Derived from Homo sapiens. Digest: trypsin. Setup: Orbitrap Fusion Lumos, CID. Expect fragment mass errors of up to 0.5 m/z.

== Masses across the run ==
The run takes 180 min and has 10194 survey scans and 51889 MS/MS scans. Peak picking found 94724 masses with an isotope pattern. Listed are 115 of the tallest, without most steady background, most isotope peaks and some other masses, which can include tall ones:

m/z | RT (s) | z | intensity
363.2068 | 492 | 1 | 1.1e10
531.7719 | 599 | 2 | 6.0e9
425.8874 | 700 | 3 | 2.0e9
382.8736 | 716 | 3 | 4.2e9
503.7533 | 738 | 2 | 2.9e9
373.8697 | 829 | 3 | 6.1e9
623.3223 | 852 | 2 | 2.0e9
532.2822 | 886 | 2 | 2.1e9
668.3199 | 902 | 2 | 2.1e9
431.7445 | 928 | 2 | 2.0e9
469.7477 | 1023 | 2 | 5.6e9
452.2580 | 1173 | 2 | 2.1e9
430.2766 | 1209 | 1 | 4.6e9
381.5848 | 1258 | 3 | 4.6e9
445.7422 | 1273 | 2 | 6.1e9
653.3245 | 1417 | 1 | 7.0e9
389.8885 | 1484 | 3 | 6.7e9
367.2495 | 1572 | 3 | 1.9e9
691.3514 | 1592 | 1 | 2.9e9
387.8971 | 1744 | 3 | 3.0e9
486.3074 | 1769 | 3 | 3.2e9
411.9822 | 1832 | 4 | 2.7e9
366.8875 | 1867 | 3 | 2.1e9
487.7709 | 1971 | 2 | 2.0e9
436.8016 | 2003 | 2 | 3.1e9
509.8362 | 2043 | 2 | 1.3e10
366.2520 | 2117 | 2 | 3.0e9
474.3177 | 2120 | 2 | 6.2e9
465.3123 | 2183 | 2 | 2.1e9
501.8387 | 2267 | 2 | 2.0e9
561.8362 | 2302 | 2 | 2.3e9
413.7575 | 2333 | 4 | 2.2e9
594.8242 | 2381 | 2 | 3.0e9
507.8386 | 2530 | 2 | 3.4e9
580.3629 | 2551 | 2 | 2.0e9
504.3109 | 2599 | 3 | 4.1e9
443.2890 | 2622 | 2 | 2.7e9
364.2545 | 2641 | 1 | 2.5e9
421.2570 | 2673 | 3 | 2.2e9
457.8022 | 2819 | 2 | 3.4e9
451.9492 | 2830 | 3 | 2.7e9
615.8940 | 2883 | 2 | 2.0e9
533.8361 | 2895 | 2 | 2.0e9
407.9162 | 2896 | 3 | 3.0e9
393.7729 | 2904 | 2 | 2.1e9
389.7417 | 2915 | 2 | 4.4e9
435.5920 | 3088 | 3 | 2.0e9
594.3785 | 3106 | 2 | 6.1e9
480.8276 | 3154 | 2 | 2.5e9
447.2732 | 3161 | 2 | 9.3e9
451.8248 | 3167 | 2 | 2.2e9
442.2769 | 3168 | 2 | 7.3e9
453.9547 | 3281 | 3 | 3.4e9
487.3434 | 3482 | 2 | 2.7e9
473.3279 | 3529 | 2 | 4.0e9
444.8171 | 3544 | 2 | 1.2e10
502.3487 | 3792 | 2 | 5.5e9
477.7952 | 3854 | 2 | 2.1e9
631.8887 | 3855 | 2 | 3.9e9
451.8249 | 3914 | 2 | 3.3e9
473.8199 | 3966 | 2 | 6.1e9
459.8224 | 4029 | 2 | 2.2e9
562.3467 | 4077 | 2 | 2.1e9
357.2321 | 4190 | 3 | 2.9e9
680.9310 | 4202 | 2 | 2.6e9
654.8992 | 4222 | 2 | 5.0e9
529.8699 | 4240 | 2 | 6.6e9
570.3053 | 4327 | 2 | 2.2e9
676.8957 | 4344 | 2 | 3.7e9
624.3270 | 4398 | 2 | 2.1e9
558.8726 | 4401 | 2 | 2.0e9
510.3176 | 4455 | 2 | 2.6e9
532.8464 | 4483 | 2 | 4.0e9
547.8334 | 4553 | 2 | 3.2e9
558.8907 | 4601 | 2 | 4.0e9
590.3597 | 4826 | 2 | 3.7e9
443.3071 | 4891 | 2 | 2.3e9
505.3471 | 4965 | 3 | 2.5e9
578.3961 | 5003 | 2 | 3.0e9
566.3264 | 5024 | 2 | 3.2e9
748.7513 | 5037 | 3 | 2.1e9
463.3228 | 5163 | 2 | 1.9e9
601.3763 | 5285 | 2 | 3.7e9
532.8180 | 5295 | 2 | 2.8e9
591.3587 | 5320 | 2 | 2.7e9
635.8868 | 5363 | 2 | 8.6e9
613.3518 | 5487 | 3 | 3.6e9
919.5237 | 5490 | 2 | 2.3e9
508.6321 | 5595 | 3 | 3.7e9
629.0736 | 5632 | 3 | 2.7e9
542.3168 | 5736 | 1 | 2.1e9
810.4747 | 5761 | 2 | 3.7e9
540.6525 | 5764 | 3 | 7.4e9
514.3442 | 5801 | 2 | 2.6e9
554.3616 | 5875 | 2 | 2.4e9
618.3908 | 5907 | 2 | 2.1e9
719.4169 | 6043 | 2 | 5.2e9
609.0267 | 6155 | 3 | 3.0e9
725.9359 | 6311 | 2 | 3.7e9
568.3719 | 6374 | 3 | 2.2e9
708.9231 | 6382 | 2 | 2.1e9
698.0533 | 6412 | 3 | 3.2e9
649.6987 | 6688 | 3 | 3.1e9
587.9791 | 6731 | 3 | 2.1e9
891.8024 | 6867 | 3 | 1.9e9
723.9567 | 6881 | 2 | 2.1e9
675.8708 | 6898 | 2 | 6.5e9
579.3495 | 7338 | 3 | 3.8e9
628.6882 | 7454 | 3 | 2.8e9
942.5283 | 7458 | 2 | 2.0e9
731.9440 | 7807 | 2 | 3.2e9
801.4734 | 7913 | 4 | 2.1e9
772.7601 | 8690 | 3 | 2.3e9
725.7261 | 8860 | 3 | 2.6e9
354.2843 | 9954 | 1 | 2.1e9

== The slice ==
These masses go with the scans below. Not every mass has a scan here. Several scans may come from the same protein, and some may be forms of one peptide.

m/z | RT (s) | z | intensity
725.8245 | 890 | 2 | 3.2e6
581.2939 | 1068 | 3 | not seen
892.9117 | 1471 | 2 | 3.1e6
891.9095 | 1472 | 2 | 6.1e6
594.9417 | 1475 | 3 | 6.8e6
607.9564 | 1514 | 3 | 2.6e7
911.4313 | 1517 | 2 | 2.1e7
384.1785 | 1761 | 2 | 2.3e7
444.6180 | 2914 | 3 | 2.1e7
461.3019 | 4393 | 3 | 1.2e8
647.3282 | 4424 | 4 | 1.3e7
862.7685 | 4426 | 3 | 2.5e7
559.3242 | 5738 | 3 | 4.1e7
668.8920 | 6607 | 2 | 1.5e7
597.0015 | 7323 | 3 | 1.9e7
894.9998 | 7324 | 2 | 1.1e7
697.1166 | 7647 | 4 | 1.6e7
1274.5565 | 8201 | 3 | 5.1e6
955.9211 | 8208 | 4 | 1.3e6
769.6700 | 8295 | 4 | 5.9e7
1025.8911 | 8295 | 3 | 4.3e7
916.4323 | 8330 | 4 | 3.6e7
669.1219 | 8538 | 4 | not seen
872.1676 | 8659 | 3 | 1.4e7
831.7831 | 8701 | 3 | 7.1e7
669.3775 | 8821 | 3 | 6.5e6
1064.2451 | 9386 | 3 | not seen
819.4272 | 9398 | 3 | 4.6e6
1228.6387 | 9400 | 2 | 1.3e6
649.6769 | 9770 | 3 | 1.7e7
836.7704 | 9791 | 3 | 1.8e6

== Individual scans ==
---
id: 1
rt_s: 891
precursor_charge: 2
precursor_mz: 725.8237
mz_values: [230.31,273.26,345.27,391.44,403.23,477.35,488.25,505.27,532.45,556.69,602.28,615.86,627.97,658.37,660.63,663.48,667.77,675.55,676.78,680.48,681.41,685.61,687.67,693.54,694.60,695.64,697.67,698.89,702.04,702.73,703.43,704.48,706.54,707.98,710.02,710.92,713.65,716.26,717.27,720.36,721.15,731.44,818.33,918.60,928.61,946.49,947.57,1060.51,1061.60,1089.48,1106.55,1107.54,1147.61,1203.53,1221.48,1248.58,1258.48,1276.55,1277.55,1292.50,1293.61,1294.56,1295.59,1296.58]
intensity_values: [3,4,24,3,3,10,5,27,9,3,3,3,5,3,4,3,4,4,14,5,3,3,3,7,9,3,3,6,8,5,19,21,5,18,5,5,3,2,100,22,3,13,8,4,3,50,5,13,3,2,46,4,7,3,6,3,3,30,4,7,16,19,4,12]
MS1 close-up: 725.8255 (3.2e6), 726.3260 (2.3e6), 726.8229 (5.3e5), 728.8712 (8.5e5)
Peptide: [TMT6plex]-DC[Carbamidomethyl]PESQNSER (prob. 99%)
Matched peaks:
y6	720.36
y8	946.49
y9	1106.55
b1	345.27
b3	602.28
b4	731.44
b5	818.33
b7	1060.51
b8	1147.61
b9	1276.55
y9-NH3	1089.48
b9-H2O	1258.48
a2	477.35
a4	703.43
a9	1248.58
y4 or b2	505.27
precursor-H2O++	717.27
y8 iso1	947.57
b7 iso1	1061.60
y9 iso1	1107.54
b9 iso1	1277.55

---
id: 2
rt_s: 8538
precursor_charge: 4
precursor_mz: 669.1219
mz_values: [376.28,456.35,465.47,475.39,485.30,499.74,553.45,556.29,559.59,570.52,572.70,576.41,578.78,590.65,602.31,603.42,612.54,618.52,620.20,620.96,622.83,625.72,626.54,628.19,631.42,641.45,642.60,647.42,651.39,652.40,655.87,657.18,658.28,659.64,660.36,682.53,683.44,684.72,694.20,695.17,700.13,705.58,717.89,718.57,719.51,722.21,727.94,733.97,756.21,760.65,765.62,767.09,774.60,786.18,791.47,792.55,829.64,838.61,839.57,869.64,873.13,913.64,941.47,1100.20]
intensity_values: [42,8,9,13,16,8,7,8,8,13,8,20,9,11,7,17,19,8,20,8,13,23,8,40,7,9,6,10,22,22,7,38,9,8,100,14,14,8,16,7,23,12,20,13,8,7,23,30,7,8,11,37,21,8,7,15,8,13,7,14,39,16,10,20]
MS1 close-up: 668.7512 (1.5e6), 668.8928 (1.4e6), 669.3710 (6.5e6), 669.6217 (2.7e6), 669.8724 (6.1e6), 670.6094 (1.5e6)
Peptide: [TMT6plex]-ALAPTWEQLALGLEHSETVK[TMT6plex], carrying a sodium ion in place of a proton (+21.982 Da) at an undetermined site (prob. 90%)
Matched peaks:
y1	376.28
y2	475.39
y3	576.41
y4	705.58
y5	792.55
y6++	465.47
y10++	682.53
y11++	717.89
y12++	774.60
y13++	838.61
b3	485.30
b5	683.44
b6	869.64
b10++	655.87
b14++	873.13
b15++	941.47
b18++	1100.20

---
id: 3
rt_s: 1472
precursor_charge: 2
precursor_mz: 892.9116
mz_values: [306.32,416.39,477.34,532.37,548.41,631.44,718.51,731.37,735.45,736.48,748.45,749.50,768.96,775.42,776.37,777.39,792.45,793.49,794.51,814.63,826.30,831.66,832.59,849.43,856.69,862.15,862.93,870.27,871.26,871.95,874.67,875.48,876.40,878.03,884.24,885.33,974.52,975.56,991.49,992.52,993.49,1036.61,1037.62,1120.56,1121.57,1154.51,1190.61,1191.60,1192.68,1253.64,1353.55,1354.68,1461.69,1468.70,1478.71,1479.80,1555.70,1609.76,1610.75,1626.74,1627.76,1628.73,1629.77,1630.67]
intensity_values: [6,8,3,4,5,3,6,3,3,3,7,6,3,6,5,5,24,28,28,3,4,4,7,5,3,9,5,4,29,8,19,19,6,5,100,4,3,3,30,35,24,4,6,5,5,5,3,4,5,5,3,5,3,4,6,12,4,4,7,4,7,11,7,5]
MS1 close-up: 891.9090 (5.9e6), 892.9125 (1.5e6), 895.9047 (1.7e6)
Peptide: [TMT6plex]-SNTSEQDQ[Deamidated]AGTEMR with an M+1 precursor (prob. 70%)
Matched peaks:
y2	306.32
y7	793.49
y9	1036.61
y12	1353.55
b3	532.37
b5	748.45
b7	991.49
b8	1120.56
b9	1191.60
b12	1478.71
b13	1609.76
y7-H2O	775.42
b5-NH3	731.37
b7-NH3	974.52
b12-NH3	1461.69

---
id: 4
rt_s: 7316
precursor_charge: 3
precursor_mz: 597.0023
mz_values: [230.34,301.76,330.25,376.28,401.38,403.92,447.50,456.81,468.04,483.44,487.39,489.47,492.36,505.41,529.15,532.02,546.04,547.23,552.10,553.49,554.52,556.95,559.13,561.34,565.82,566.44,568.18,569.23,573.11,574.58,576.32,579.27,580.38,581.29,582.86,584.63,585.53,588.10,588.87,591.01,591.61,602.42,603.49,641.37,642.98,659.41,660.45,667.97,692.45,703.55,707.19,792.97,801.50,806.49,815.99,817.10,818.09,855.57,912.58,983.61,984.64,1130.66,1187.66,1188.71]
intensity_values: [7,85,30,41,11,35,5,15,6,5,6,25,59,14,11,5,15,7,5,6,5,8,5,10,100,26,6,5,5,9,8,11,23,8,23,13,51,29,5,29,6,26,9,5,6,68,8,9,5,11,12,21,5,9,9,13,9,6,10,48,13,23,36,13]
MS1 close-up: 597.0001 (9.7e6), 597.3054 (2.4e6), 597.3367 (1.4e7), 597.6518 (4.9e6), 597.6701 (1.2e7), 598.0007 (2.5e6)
Peptide: [TMT6plex]-LTTFYGAFGPEK[TMT6plex] (prob. 99%)
Matched peaks:
y1	376.28
y2	505.41
y3	602.42
y3++	301.76
y4	659.41
y4++	330.25
y5	806.49
y5++	403.92
y7++	468.04
b4	692.45
b5	855.57
b6	912.58
b6++	456.81
b7	983.61
b7++	492.36
b8	1130.66
b8++	565.82
b9	1187.66
b10++	642.98
y2-H2O	487.39
y4-H2O	641.37
b7-H2O++	483.44
b8-H2O++	556.95
b9-H2O++	585.53
precursor-H2O+++	591.01
y3 iso1	603.49
y4 iso1	660.45
b7 iso1	984.64
b9 iso1	1188.71

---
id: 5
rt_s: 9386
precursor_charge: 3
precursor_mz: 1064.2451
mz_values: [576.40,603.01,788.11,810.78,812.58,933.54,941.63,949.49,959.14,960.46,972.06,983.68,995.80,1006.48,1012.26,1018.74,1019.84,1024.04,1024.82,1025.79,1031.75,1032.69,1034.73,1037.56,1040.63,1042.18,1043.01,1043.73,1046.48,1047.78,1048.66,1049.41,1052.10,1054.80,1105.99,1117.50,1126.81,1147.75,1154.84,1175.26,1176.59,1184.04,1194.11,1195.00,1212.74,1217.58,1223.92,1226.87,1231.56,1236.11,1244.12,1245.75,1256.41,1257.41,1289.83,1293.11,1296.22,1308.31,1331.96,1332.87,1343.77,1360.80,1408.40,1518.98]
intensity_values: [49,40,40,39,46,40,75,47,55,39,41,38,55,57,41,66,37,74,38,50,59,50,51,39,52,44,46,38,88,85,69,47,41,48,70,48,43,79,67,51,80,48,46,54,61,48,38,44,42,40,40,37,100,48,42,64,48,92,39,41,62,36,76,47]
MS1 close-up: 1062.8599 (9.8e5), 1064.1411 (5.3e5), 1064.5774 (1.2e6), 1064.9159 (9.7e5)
Peptide: [TMT6plex]-SIVAGYEVVGSSSASELLSAIEHVAEK[TMT6plex] (prob. 90%)
Matched peaks:
y3	576.40
y5	812.58
y6	941.63
y7	1054.80
y9	1212.74
y23++	1296.22
y24++	1331.96
b7	949.49
b9	1147.75
b17++	933.54
b24++	1308.31
b25++	1343.77
b26++	1408.40

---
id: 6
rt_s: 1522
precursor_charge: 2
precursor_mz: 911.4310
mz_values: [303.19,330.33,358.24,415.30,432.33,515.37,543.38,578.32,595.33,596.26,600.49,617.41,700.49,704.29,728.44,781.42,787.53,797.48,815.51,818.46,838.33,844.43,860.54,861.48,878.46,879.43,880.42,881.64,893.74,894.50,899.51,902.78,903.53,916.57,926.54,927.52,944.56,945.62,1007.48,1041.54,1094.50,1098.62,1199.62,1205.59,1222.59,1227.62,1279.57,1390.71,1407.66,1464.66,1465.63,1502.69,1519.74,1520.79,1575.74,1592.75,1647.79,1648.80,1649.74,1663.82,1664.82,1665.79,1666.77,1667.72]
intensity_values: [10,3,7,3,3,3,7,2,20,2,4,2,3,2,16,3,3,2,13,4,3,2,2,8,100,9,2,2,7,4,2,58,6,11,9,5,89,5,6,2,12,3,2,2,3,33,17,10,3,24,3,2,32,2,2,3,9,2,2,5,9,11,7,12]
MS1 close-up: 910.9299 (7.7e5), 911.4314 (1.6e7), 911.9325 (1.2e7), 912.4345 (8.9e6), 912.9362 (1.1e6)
Peptide: [TMT6plex]-QGQGQSEPGEYEQR (prob. 99%)
Matched peaks:
y2	303.19
y3	432.33
y4	595.33
y6	781.42
y7	878.46
y8	1007.48
y9	1094.50
y10	1222.59
y11	1279.57
y12	1407.66
y13	1464.66
b1	358.24
b2	415.30
b3	543.38
b4	600.49
b5	728.44
b6	815.51
b7	944.56
b8	1041.54
b9	1098.62
b10	1227.62
b11	1390.71
b12	1519.74
b13	1647.79
y4-NH3	578.32
y7-NH3	861.48
y10-NH3	1205.59
b6-H2O	797.48
b7-H2O	926.54
b12-NH3	1502.69
a1	330.33
a3	515.37
a5	700.49
a6	787.53
a7	916.57
precursor-H2O++	902.78
y4 iso1	596.26
y7 iso1	879.43
b7 iso1	945.62
y13 iso1	1465.63
b12 iso1	1520.79
b13 iso1	1648.80

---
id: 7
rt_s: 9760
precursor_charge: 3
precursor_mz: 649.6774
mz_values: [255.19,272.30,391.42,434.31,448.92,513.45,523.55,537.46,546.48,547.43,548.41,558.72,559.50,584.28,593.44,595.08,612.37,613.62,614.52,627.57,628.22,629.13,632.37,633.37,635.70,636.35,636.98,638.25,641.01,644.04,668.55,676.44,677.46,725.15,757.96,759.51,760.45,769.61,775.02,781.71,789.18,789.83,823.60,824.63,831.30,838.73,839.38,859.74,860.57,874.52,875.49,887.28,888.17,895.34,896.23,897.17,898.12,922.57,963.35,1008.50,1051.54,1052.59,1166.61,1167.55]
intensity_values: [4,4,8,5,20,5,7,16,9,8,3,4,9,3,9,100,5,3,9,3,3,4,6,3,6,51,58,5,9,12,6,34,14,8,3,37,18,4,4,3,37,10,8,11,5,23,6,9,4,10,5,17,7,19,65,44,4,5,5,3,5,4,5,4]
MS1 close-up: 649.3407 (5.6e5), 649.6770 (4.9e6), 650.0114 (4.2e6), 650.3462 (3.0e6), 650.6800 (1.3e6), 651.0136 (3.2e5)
Peptide: none found

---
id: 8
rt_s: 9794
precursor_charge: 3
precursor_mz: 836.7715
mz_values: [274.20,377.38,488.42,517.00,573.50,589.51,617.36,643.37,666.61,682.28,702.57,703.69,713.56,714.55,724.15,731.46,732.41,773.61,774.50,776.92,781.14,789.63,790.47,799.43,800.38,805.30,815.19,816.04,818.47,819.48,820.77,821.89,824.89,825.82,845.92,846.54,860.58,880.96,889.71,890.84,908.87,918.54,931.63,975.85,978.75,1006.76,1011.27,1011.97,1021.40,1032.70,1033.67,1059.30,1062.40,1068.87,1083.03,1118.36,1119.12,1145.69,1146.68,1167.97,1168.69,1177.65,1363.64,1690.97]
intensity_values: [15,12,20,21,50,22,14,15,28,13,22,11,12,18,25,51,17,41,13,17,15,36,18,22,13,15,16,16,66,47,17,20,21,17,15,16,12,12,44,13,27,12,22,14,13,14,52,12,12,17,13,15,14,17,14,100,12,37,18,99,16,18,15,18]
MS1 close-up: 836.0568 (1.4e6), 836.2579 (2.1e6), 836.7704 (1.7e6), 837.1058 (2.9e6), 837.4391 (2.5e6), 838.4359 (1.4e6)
Peptide: [TMT6plex]-FLVLASDGLWDMLSNEDVVR (prob. 99%)
Matched peaks:
y2	274.20
y4	488.42
y5	617.36
y6	731.46
y7	818.47
y8	931.63
y10	1177.65
y11	1363.64
y11++	682.28
y14++	824.89
b1	377.38
b4	702.57
b5	773.61
b6	860.58
b8	1032.70
b8++	517.00
b9	1145.69
b9++	573.50
b10++	666.61
b11++	724.15
b12++	789.63
b13	1690.97
b13++	845.92
b14++	889.71
b16++	1011.27
b17++	1068.87
b18++	1118.36
b19++	1167.97
y14-H2O++	816.04
b3 or y10++	589.51
b4 iso1	703.69
y6 iso1	732.41
b5 iso1	774.50
b8 iso1	1033.67
b9 iso1	1146.68

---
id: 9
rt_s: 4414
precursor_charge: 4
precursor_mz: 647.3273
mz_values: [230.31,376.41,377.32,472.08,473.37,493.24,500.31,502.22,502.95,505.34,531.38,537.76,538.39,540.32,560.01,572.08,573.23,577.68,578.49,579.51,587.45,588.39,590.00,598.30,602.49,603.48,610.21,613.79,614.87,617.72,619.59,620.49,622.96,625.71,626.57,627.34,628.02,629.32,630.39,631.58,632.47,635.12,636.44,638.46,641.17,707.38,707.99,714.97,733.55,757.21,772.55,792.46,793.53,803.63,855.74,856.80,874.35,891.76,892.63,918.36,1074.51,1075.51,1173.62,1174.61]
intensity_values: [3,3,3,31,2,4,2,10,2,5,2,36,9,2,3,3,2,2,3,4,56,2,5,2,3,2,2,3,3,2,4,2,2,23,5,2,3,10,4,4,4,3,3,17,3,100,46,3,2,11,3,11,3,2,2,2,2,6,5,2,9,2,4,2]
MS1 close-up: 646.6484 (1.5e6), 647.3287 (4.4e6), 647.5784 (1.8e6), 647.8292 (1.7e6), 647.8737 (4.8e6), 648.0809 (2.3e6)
Peptide: [TMT6plex]-GDVEEDEAVPDSEQDIK[TMT6plex]PR (prob. 90%)
Matched peaks:
y3	629.32
y10++	707.38
y10+++	472.08
y11++	757.21
b7++	502.22
b8	1074.51
b8++	537.76
b9	1173.62
b9++	587.45
y12++ or b13-H2O++	792.46
b8 iso1	1075.51
b9 iso1	1174.61

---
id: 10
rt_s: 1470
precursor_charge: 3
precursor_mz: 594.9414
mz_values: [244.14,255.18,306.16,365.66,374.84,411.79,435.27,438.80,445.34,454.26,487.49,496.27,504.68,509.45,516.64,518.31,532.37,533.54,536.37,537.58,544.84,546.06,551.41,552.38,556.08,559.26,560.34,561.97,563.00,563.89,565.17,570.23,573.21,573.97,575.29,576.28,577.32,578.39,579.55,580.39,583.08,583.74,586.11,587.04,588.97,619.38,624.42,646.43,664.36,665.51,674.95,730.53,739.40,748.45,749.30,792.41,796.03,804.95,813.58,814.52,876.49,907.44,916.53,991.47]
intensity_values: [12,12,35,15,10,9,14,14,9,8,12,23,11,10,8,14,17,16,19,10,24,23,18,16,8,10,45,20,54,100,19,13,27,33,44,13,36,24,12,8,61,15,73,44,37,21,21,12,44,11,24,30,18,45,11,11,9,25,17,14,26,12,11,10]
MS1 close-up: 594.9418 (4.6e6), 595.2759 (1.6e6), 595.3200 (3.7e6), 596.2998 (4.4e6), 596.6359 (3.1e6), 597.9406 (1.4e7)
Peptide: [TMT6plex]-SNTSEQDQAGTEMR (prob. 99%)
Matched peaks:
y2	306.16
y3	435.27
y4	536.37
y6	664.36
y7	792.41
y8	907.44
y8++	454.26
y10++	583.08
b3	532.37
b4	619.38
b5	748.45
b6	876.49
b7	991.47
b7++	496.27
b8++	560.34
b10++	624.42
b11++	674.95
b12++	739.40
b13++	804.95
y5-H2O	575.29
b8-H2O++	551.41
b12-H2O++	730.53
b13-H2O++	796.03
y9++ or y4-H2O	518.31
precursor-H2O+++	588.97
y6 iso1	665.51
b5 iso1	749.30

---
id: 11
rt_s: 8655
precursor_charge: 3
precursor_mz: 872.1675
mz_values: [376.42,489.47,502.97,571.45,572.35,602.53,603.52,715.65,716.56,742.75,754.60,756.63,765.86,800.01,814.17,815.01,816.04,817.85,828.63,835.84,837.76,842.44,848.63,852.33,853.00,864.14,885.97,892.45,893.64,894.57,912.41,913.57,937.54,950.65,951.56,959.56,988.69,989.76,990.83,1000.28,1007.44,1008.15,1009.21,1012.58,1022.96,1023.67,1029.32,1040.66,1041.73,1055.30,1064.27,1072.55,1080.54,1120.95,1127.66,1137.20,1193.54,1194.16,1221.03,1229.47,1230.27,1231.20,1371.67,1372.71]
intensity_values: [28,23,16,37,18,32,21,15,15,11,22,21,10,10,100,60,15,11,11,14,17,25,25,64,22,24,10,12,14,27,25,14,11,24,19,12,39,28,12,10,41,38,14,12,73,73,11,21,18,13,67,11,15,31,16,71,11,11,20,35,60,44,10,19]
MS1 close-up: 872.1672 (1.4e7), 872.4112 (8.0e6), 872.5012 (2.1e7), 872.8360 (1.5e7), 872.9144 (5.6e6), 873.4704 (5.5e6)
Peptide: [TMT6plex]-IIDLIDREQGEDC[Carbamidomethyl]LLLLK[TMT6plex] (prob. 95%)
Matched peaks:
y1	376.42
y2	489.47
y3	602.53
y4	715.65
y5	828.63
y6	988.69
y12++	852.33
y15++	1022.96
b3	571.45
b11++	756.63
b12++	814.17
b14++	950.65
b15++	1007.44
b3 iso1	572.35
y6 iso1	989.76

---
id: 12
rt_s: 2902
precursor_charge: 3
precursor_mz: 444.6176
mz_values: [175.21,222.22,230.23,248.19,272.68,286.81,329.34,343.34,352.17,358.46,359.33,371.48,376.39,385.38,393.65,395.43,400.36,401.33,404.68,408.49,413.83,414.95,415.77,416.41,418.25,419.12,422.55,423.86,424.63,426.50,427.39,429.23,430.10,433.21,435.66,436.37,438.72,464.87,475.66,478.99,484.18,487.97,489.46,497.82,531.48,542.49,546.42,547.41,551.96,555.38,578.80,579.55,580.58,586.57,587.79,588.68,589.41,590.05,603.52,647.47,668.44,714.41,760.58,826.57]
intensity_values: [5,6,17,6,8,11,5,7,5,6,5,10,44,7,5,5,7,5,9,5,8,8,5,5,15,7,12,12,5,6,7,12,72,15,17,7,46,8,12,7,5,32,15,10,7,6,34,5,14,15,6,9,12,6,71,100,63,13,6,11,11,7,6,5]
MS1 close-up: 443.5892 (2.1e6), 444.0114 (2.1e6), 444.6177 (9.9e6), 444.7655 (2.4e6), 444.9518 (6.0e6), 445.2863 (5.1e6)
Peptide: [TMT6plex]-GRELTGLK[TMT6plex] (prob. 99%)
Matched peaks:
y1	376.39
y2	489.46
y3	546.42
y4	647.47
y5	760.58
b3++	286.81
b6++	422.55
b7++	478.99
b3-NH3	555.38
precursor-H2O+++	438.72
y3 iso1	547.41

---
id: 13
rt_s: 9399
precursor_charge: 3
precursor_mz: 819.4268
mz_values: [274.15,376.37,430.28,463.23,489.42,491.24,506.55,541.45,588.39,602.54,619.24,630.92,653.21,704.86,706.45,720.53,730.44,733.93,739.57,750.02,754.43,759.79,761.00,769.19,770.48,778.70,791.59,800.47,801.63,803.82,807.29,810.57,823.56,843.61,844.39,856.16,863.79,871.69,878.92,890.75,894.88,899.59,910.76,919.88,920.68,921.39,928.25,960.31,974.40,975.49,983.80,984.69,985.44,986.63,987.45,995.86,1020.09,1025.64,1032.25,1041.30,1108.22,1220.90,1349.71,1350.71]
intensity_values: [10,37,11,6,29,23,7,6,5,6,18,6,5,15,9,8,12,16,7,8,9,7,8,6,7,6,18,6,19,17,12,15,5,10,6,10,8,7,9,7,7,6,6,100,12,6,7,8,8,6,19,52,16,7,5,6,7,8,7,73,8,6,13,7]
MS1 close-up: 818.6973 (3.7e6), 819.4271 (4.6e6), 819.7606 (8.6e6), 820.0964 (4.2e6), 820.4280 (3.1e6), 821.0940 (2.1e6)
Peptide: [Acetyl]-M[Oxidation]DWQPDEQGLQQVLQLLK[TMT6plex] (prob. 90%)
Matched peaks:
y1	376.37
y2	489.42
y3	602.54
y4	730.44
y5	843.61
y14++	919.88
y15++	983.80
b3	491.24
b4	619.24
b7	960.31
b13++	807.29
b14++	863.79
b16++	984.69
b17++	1041.30
a3	463.23

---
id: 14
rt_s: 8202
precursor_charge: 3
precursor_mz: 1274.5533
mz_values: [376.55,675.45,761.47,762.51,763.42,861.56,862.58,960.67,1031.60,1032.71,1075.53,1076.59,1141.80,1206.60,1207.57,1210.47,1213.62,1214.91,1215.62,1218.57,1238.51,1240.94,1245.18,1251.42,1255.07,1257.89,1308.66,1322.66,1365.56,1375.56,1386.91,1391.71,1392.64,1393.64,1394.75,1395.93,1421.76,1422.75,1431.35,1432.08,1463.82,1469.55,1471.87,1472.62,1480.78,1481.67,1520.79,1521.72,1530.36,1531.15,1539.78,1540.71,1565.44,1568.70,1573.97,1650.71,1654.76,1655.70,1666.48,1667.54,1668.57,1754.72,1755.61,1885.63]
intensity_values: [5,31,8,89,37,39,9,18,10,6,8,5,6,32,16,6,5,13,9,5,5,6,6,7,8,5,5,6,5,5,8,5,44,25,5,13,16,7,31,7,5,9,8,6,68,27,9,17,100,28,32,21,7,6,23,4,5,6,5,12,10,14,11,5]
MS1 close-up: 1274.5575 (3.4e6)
Peptide: [TMT6plex]-TLEDEEEMWFN[Deamidated]TDEDDMEDGEAVVSPSDK[TMT6plex] (prob. 60%)
Matched peaks:
y4	675.45
y5	762.51
y6	861.56
y7	960.67
y8	1031.60
y20++	1215.62
y21++	1308.66
b7	1075.53
b8	1206.60
b9	1392.64
b10	1539.78
b11	1654.76
b21++	1395.93
b22++	1431.35
b24++	1530.36
b25++	1573.97
b27++	1666.48
b20-H2O++	1322.66
b25-H2O++	1565.44
b10-H2O or b24-H2O++	1521.72
y5 iso1	763.42
y6 iso1	862.58
y8 iso1	1032.71
b7 iso1	1076.59
b8 iso1	1207.57
b9 iso1	1393.64
b10 iso1	1540.71
b11 iso1	1655.70

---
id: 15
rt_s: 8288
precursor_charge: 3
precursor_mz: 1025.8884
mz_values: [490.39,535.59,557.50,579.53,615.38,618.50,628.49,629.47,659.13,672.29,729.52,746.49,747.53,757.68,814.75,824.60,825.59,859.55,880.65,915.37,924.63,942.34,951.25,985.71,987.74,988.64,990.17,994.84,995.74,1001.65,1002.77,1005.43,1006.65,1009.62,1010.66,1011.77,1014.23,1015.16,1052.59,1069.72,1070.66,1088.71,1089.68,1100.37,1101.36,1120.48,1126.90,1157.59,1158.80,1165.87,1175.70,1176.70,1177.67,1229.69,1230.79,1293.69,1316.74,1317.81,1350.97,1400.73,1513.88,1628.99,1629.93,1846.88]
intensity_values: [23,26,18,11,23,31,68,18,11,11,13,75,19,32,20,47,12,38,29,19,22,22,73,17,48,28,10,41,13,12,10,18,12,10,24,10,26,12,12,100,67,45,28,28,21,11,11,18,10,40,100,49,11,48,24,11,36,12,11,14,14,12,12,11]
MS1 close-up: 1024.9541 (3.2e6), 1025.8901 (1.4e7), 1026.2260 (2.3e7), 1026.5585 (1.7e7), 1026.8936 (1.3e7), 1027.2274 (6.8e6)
Peptide: [TMT6plex]-LTLAPVYTSPQLDMSC[Carbamidomethyl]PLLQQNK[TMT6plex] (prob. 99%)
Matched peaks:
y2	490.39
y3	618.50
y4	746.49
y5	859.55
y7	1069.72
y7++	535.59
y8	1229.69
y8++	615.38
y9	1316.74
y9++	659.13
y14++	951.25
y15++	994.84
y17++	1126.90
b3	557.50
b4	628.49
b6	824.60
b7	987.74
b8	1088.71
b9	1175.70
b11	1400.73
b12	1513.88
b12++	757.68
b13	1628.99
b14++	880.65
b19++	1165.87
b21++	1293.69
b22++	1350.97
y4-NH3	729.52
y15-H2O++	985.71
b17++ or y7-NH3	1052.59
b4 iso1	629.47
y4 iso1	747.53
b6 iso1	825.59
b7 iso1	988.64
y7 iso1	1070.66
b8 iso1	1089.68
b9 iso1	1176.70
y8 iso1	1230.79
y9 iso1	1317.81
b13 iso1	1629.93

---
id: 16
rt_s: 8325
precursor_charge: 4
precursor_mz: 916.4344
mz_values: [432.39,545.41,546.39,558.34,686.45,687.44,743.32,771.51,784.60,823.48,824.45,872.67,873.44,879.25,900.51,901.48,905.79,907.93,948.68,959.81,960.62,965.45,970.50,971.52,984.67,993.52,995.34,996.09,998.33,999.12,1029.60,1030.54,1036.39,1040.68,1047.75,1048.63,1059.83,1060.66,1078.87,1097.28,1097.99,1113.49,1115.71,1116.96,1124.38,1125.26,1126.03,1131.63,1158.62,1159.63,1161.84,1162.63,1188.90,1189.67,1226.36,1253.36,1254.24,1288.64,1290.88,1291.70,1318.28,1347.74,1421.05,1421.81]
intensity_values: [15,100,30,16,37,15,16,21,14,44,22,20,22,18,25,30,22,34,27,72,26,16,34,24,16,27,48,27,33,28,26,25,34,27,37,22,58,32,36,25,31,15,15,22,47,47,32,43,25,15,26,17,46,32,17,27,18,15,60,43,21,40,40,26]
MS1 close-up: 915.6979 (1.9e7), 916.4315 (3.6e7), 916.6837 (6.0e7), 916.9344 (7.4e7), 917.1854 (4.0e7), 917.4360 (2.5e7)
Peptide: [TMT6plex]-TTIPEEEEEEEEAAGVVVEEELFHQQGTPR plus a sodium ion in place of a proton (+21.982 Da), site not determined (prob. 40%)
Matched peaks:
y5	558.34
y6	686.45
y7	823.48
y8	970.50
y19++	1059.83
y20++	1124.38
y21++	1188.90
y22++	1253.36
b2	432.39
b3	545.41
b5	771.51
b6	900.51
b7	1029.60
b8	1158.62
b16++	998.33
b17++	1047.75
b18++	1097.28
b19++	1161.84
b20++	1226.36
b21++	1290.88
b23++	1421.05
y17++ or b15++	948.68
b3 iso1	546.39
y6 iso1	687.44
y7 iso1	824.45
y8 iso1	971.52
b8 iso1	1159.63

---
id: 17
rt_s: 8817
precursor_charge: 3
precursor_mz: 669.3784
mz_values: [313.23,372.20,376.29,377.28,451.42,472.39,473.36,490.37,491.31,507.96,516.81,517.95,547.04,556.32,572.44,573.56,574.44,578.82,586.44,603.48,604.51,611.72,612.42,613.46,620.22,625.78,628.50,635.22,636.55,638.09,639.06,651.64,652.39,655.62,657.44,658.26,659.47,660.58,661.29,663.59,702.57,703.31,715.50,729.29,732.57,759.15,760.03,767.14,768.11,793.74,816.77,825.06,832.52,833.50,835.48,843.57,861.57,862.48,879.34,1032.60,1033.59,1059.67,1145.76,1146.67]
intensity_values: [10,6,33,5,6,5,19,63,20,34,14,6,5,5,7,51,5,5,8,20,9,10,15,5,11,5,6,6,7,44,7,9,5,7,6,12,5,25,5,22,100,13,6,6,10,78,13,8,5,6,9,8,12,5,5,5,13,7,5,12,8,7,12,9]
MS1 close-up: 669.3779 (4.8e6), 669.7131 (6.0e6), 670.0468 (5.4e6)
Peptide: [TMT6plex]-ETC[Carbamidomethyl]VLSLLEELNK[TMT6plex] (prob. 99%)
Matched peaks:
y1	376.29
y2	490.37
y3	603.48
y4	732.57
y5	861.57
b3	620.22
b5	832.52
b7	1032.60
b7++	516.81
b8	1145.76
b8++	573.56
b9++	638.09
b10++	702.57
b11++	759.15
y2-H2O	472.39
y2-NH3	473.36
y3-NH3	586.44
y4-NH3	715.50
y5-H2O	843.57
b6-H2O++	451.42
b7-H2O++	507.96
precursor-H2O+++	663.59
y1 iso1	377.28
y2 iso1	491.31
y3 iso1	604.51
b5 iso1	833.50
y5 iso1	862.48
b7 iso1	1033.59
b8 iso1	1146.67

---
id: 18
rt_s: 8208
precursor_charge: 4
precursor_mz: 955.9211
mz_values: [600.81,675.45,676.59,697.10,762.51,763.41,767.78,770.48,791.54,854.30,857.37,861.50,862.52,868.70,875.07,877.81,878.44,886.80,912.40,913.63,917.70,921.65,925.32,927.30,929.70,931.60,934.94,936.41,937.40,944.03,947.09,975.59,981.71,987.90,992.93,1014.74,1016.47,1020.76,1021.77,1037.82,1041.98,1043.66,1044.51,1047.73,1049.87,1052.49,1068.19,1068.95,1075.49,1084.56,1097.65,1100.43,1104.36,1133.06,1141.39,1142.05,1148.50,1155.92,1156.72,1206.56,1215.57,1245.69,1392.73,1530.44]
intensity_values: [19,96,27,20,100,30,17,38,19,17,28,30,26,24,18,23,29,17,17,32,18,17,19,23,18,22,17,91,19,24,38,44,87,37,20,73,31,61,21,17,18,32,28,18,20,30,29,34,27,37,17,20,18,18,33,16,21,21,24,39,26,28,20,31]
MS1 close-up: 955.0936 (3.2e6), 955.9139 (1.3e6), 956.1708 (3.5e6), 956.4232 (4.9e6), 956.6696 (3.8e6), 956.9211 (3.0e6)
Peptide: [TMT6plex]-TLEDEEEMWFNTDEDDMEDGEAVVSPSDK[TMT6plex] (prob. 90%)
Matched peaks:
y4	675.45
y5	762.51
y6	861.50
y14++	854.30
y15++	912.40
y18++	1084.56
y19++	1141.39
b7	1075.49
b8	1206.56
b9	1392.73
b24++	1530.44
y4 iso1	676.59
y5 iso1	763.41

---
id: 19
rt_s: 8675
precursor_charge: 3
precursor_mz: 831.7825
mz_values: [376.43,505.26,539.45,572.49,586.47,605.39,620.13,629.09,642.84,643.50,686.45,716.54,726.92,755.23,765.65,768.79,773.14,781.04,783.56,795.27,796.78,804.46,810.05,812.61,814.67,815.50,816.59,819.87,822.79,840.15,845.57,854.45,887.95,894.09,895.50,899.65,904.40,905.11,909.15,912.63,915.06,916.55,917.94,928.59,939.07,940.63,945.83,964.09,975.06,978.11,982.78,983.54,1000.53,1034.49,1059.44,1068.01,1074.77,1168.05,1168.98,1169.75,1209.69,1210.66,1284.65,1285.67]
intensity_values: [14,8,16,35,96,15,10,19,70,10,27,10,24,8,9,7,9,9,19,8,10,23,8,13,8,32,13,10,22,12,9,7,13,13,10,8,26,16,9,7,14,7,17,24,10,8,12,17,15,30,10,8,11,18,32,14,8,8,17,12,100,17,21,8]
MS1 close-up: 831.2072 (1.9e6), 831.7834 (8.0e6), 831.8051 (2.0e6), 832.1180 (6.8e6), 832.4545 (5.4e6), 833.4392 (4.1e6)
Peptide: [TMT6plex]-IGDQEFDHLPALLEFYK[TMT6plex] (prob. 95%)
Matched peaks:
y1	376.43
y2	539.45
y3	686.45
y4	815.50
y5	928.59
y8	1209.69
y8++	605.39
b7	1034.49
b8++	586.47
b9	1284.65
b9++	642.84
b11++	726.92
b12++	783.56
b13++	840.15
b14++	904.40
b15++	978.11
b16++	1059.44
b14-H2O++	895.50
y4 iso1	816.59
y8 iso1	1210.66
b9 iso1	1285.67

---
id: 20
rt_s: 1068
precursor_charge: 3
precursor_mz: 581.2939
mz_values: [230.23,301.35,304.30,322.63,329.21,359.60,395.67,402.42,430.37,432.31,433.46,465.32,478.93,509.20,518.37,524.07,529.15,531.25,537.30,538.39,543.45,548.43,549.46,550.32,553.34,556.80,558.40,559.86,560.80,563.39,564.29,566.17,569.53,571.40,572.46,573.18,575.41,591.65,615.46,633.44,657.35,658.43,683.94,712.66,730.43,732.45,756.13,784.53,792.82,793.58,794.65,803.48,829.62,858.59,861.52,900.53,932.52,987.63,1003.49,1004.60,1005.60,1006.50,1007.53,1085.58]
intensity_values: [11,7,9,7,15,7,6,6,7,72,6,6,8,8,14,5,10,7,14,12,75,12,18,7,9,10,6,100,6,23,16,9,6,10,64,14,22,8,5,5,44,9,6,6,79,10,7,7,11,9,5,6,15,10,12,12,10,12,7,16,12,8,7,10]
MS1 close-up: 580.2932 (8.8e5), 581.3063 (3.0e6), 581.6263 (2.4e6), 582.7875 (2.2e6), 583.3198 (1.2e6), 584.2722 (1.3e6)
Peptide: [TMT6plex]-EREPASGEPPSGSGR (prob. 99%)
Matched peaks:
y7	657.35
y7++	329.21
b7++	478.93
b8	1085.58
b8++	543.45
b12++	712.66
b13++	756.13
precursor-H2O+++	575.41
y7 iso1	658.43

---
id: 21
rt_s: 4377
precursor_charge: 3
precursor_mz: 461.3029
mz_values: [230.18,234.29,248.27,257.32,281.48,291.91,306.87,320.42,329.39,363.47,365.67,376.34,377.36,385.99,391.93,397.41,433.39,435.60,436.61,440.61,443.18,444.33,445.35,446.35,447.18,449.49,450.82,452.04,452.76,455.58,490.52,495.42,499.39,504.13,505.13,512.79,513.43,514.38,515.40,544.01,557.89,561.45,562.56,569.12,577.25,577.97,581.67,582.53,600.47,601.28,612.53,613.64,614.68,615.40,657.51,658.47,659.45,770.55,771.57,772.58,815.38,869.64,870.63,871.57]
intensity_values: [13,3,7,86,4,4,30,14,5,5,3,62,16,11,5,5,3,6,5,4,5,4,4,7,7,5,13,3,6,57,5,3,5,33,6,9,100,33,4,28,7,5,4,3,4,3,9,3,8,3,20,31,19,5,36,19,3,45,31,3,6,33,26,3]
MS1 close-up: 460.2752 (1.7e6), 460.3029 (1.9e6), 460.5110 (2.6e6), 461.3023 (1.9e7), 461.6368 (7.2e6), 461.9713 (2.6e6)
Peptide: [TMT6plex]-AVVTGLVHK[TMT6plex] (prob. 99%)
Matched peaks:
y1	376.34
y2	513.43
y2++	257.32
y3	612.53
y3++	306.87
y4++	363.47
y5++	391.93
b3	499.39
b4	600.47
b5	657.51
b6	770.55
b6++	385.99
b7	869.64
b8++	504.13
b5-H2O++	320.42
precursor-H2O+++	455.58
y1 iso1	377.36
y2 iso1	514.38
b4 iso1	601.28
b5 iso1	658.47

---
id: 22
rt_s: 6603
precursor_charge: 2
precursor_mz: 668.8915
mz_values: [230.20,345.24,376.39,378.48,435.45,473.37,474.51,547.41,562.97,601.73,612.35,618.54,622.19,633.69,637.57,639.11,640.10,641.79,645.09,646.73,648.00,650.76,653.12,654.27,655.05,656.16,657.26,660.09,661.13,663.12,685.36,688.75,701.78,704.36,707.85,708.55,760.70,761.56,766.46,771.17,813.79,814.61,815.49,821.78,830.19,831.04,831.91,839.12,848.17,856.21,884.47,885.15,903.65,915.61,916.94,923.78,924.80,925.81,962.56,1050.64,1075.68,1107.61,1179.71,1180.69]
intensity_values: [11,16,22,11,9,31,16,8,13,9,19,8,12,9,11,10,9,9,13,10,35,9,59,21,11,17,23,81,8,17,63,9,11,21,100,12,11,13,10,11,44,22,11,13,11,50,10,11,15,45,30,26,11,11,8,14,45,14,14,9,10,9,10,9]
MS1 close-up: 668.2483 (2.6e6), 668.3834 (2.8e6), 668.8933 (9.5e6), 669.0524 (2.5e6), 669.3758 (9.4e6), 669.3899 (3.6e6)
Peptide: [TMT6plex]-GFITLSNLSR (prob. 90%)
Matched peaks:
y6++	345.24
b4	648.00
b6	848.17
b6-H2O	830.19

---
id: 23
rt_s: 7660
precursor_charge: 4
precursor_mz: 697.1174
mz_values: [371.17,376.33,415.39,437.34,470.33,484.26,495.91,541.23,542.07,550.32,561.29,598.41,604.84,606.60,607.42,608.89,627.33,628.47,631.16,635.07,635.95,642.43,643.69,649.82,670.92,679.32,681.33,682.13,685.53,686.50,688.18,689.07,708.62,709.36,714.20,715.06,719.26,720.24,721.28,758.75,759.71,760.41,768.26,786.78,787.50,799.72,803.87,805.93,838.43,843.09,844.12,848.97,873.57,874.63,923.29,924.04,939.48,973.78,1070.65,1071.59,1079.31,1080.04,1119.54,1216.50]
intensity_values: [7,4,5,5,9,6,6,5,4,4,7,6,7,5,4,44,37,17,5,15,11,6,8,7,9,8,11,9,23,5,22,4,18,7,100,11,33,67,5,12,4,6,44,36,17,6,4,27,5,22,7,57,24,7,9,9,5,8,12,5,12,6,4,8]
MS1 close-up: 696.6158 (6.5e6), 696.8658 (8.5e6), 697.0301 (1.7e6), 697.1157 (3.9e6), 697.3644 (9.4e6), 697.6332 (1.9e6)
Peptide: no reliable match

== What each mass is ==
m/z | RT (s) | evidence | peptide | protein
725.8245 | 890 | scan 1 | [TMT6plex]-DC[Carbamidomethyl]PESQNSER | ZCCHC9
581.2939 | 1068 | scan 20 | [TMT6plex]-EREPASGEPPSGSGR | FIZ1
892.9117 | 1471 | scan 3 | [TMT6plex]-SNTSEQDQ[Deamidated]AGTEMR with an M+1 precursor (uncertain) | CGNL1, if the peptide is right
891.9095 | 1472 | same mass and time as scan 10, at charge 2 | [TMT6plex]-SNTSEQDQAGTEMR | CGNL1
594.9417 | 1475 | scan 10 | [TMT6plex]-SNTSEQDQAGTEMR | CGNL1
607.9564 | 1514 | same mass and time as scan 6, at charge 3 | [TMT6plex]-QGQGQSEPGEYEQR | MCAM
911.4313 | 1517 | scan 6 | [TMT6plex]-QGQGQSEPGEYEQR | MCAM
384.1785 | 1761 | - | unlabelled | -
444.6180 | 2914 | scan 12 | [TMT6plex]-GRELTGLK[TMT6plex] | LMNB1
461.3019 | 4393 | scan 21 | [TMT6plex]-AVVTGLVHK[TMT6plex] | ACSF3
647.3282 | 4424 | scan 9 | [TMT6plex]-GDVEEDEAVPDSEQDIK[TMT6plex]PR | TNPO2
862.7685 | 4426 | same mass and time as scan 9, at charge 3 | [TMT6plex]-GDVEEDEAVPDSEQDIK[TMT6plex]PR | TNPO2
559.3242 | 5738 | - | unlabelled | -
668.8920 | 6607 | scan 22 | [TMT6plex]-GFITLSNLSR | FIZ1
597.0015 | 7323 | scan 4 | [TMT6plex]-LTTFYGAFGPEK[TMT6plex] | KNTC1
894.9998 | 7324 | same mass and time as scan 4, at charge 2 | [TMT6plex]-LTTFYGAFGPEK[TMT6plex] | KNTC1
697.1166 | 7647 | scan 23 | unlabelled | -
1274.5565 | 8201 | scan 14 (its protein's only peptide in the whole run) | [TMT6plex]-TLEDEEEMWFN[Deamidated]TDEDDMEDGEAVVSPSDK[TMT6plex] (uncertain) | PPP4R3A, if the peptide is right (rests on one peptide)
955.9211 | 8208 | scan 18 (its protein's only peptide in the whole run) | [TMT6plex]-TLEDEEEMWFNTDEDDMEDGEAVVSPSDK[TMT6plex] | PPP4R3A (rests on one peptide)
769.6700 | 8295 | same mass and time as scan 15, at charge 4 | [TMT6plex]-LTLAPVYTSPQLDMSC[Carbamidomethyl]PLLQQNK[TMT6plex] | NUP210
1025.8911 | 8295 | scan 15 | [TMT6plex]-LTLAPVYTSPQLDMSC[Carbamidomethyl]PLLQQNK[TMT6plex] | NUP210
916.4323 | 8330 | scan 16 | [TMT6plex]-TTIPEEEEEEEEAAGVVVEEELFHQQGTPR plus a sodium ion in place of a proton (+21.982 Da), site not determined (only a guess) | LMNB1, if the peptide is right
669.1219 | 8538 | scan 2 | [TMT6plex]-ALAPTWEQLALGLEHSETVK[TMT6plex] with a sodium ion in place of a proton (+21.982 Da); the site is not settled | TXNDC5
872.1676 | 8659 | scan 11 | [TMT6plex]-IIDLIDREQGEDC[Carbamidomethyl]LLLLK[TMT6plex] | KNTC1
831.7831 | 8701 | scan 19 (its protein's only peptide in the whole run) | [TMT6plex]-IGDQEFDHLPALLEFYK[TMT6plex] | CRKL (rests on one peptide)
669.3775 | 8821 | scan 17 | [TMT6plex]-ETC[Carbamidomethyl]VLSLLEELNK[TMT6plex] | ADGRF1
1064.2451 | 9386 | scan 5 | [TMT6plex]-SIVAGYEVVGSSSASELLSAIEHVAEK[TMT6plex] | ADGRF1
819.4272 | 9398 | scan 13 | [Acetyl]-M[Oxidation]DWQPDEQGLQQVLQLLK[TMT6plex] | TNPO2
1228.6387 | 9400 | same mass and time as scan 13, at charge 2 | [Acetyl]-M[Oxidation]DWQPDEQGLQQVLQLLK[TMT6plex] | TNPO2
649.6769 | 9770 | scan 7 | unlabelled | -
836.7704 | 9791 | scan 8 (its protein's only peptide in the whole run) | [TMT6plex]-FLVLASDGLWDMLSNEDVVR | PDP2 (rests on one peptide)

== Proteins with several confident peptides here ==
- Scans 4 and 11: 2 peptides of Kinetochore-associated protein 1 (KNTC1, P50748). These scans cover residues 522-533 and 899-916 of its 2209 residues.
- Scans 5 and 17: 2 peptides of Adhesion G-protein coupled receptor F1 (ADGRF1, Q5T601). These scans cover residues 207-233 and 297-309 of its 910 residues.
- Scans 9 and 13: 2 peptides of Transportin-2 (TNPO2, O14787). These scans cover residues 1-18 and 318-336 of its 897 residues.
- Scans 20 and 22: 2 peptides of Flt3-interacting zinc finger protein 1 (FIZ1, Q96SL8). These scans cover residues 395-409 and 478-487 of its 496 residues.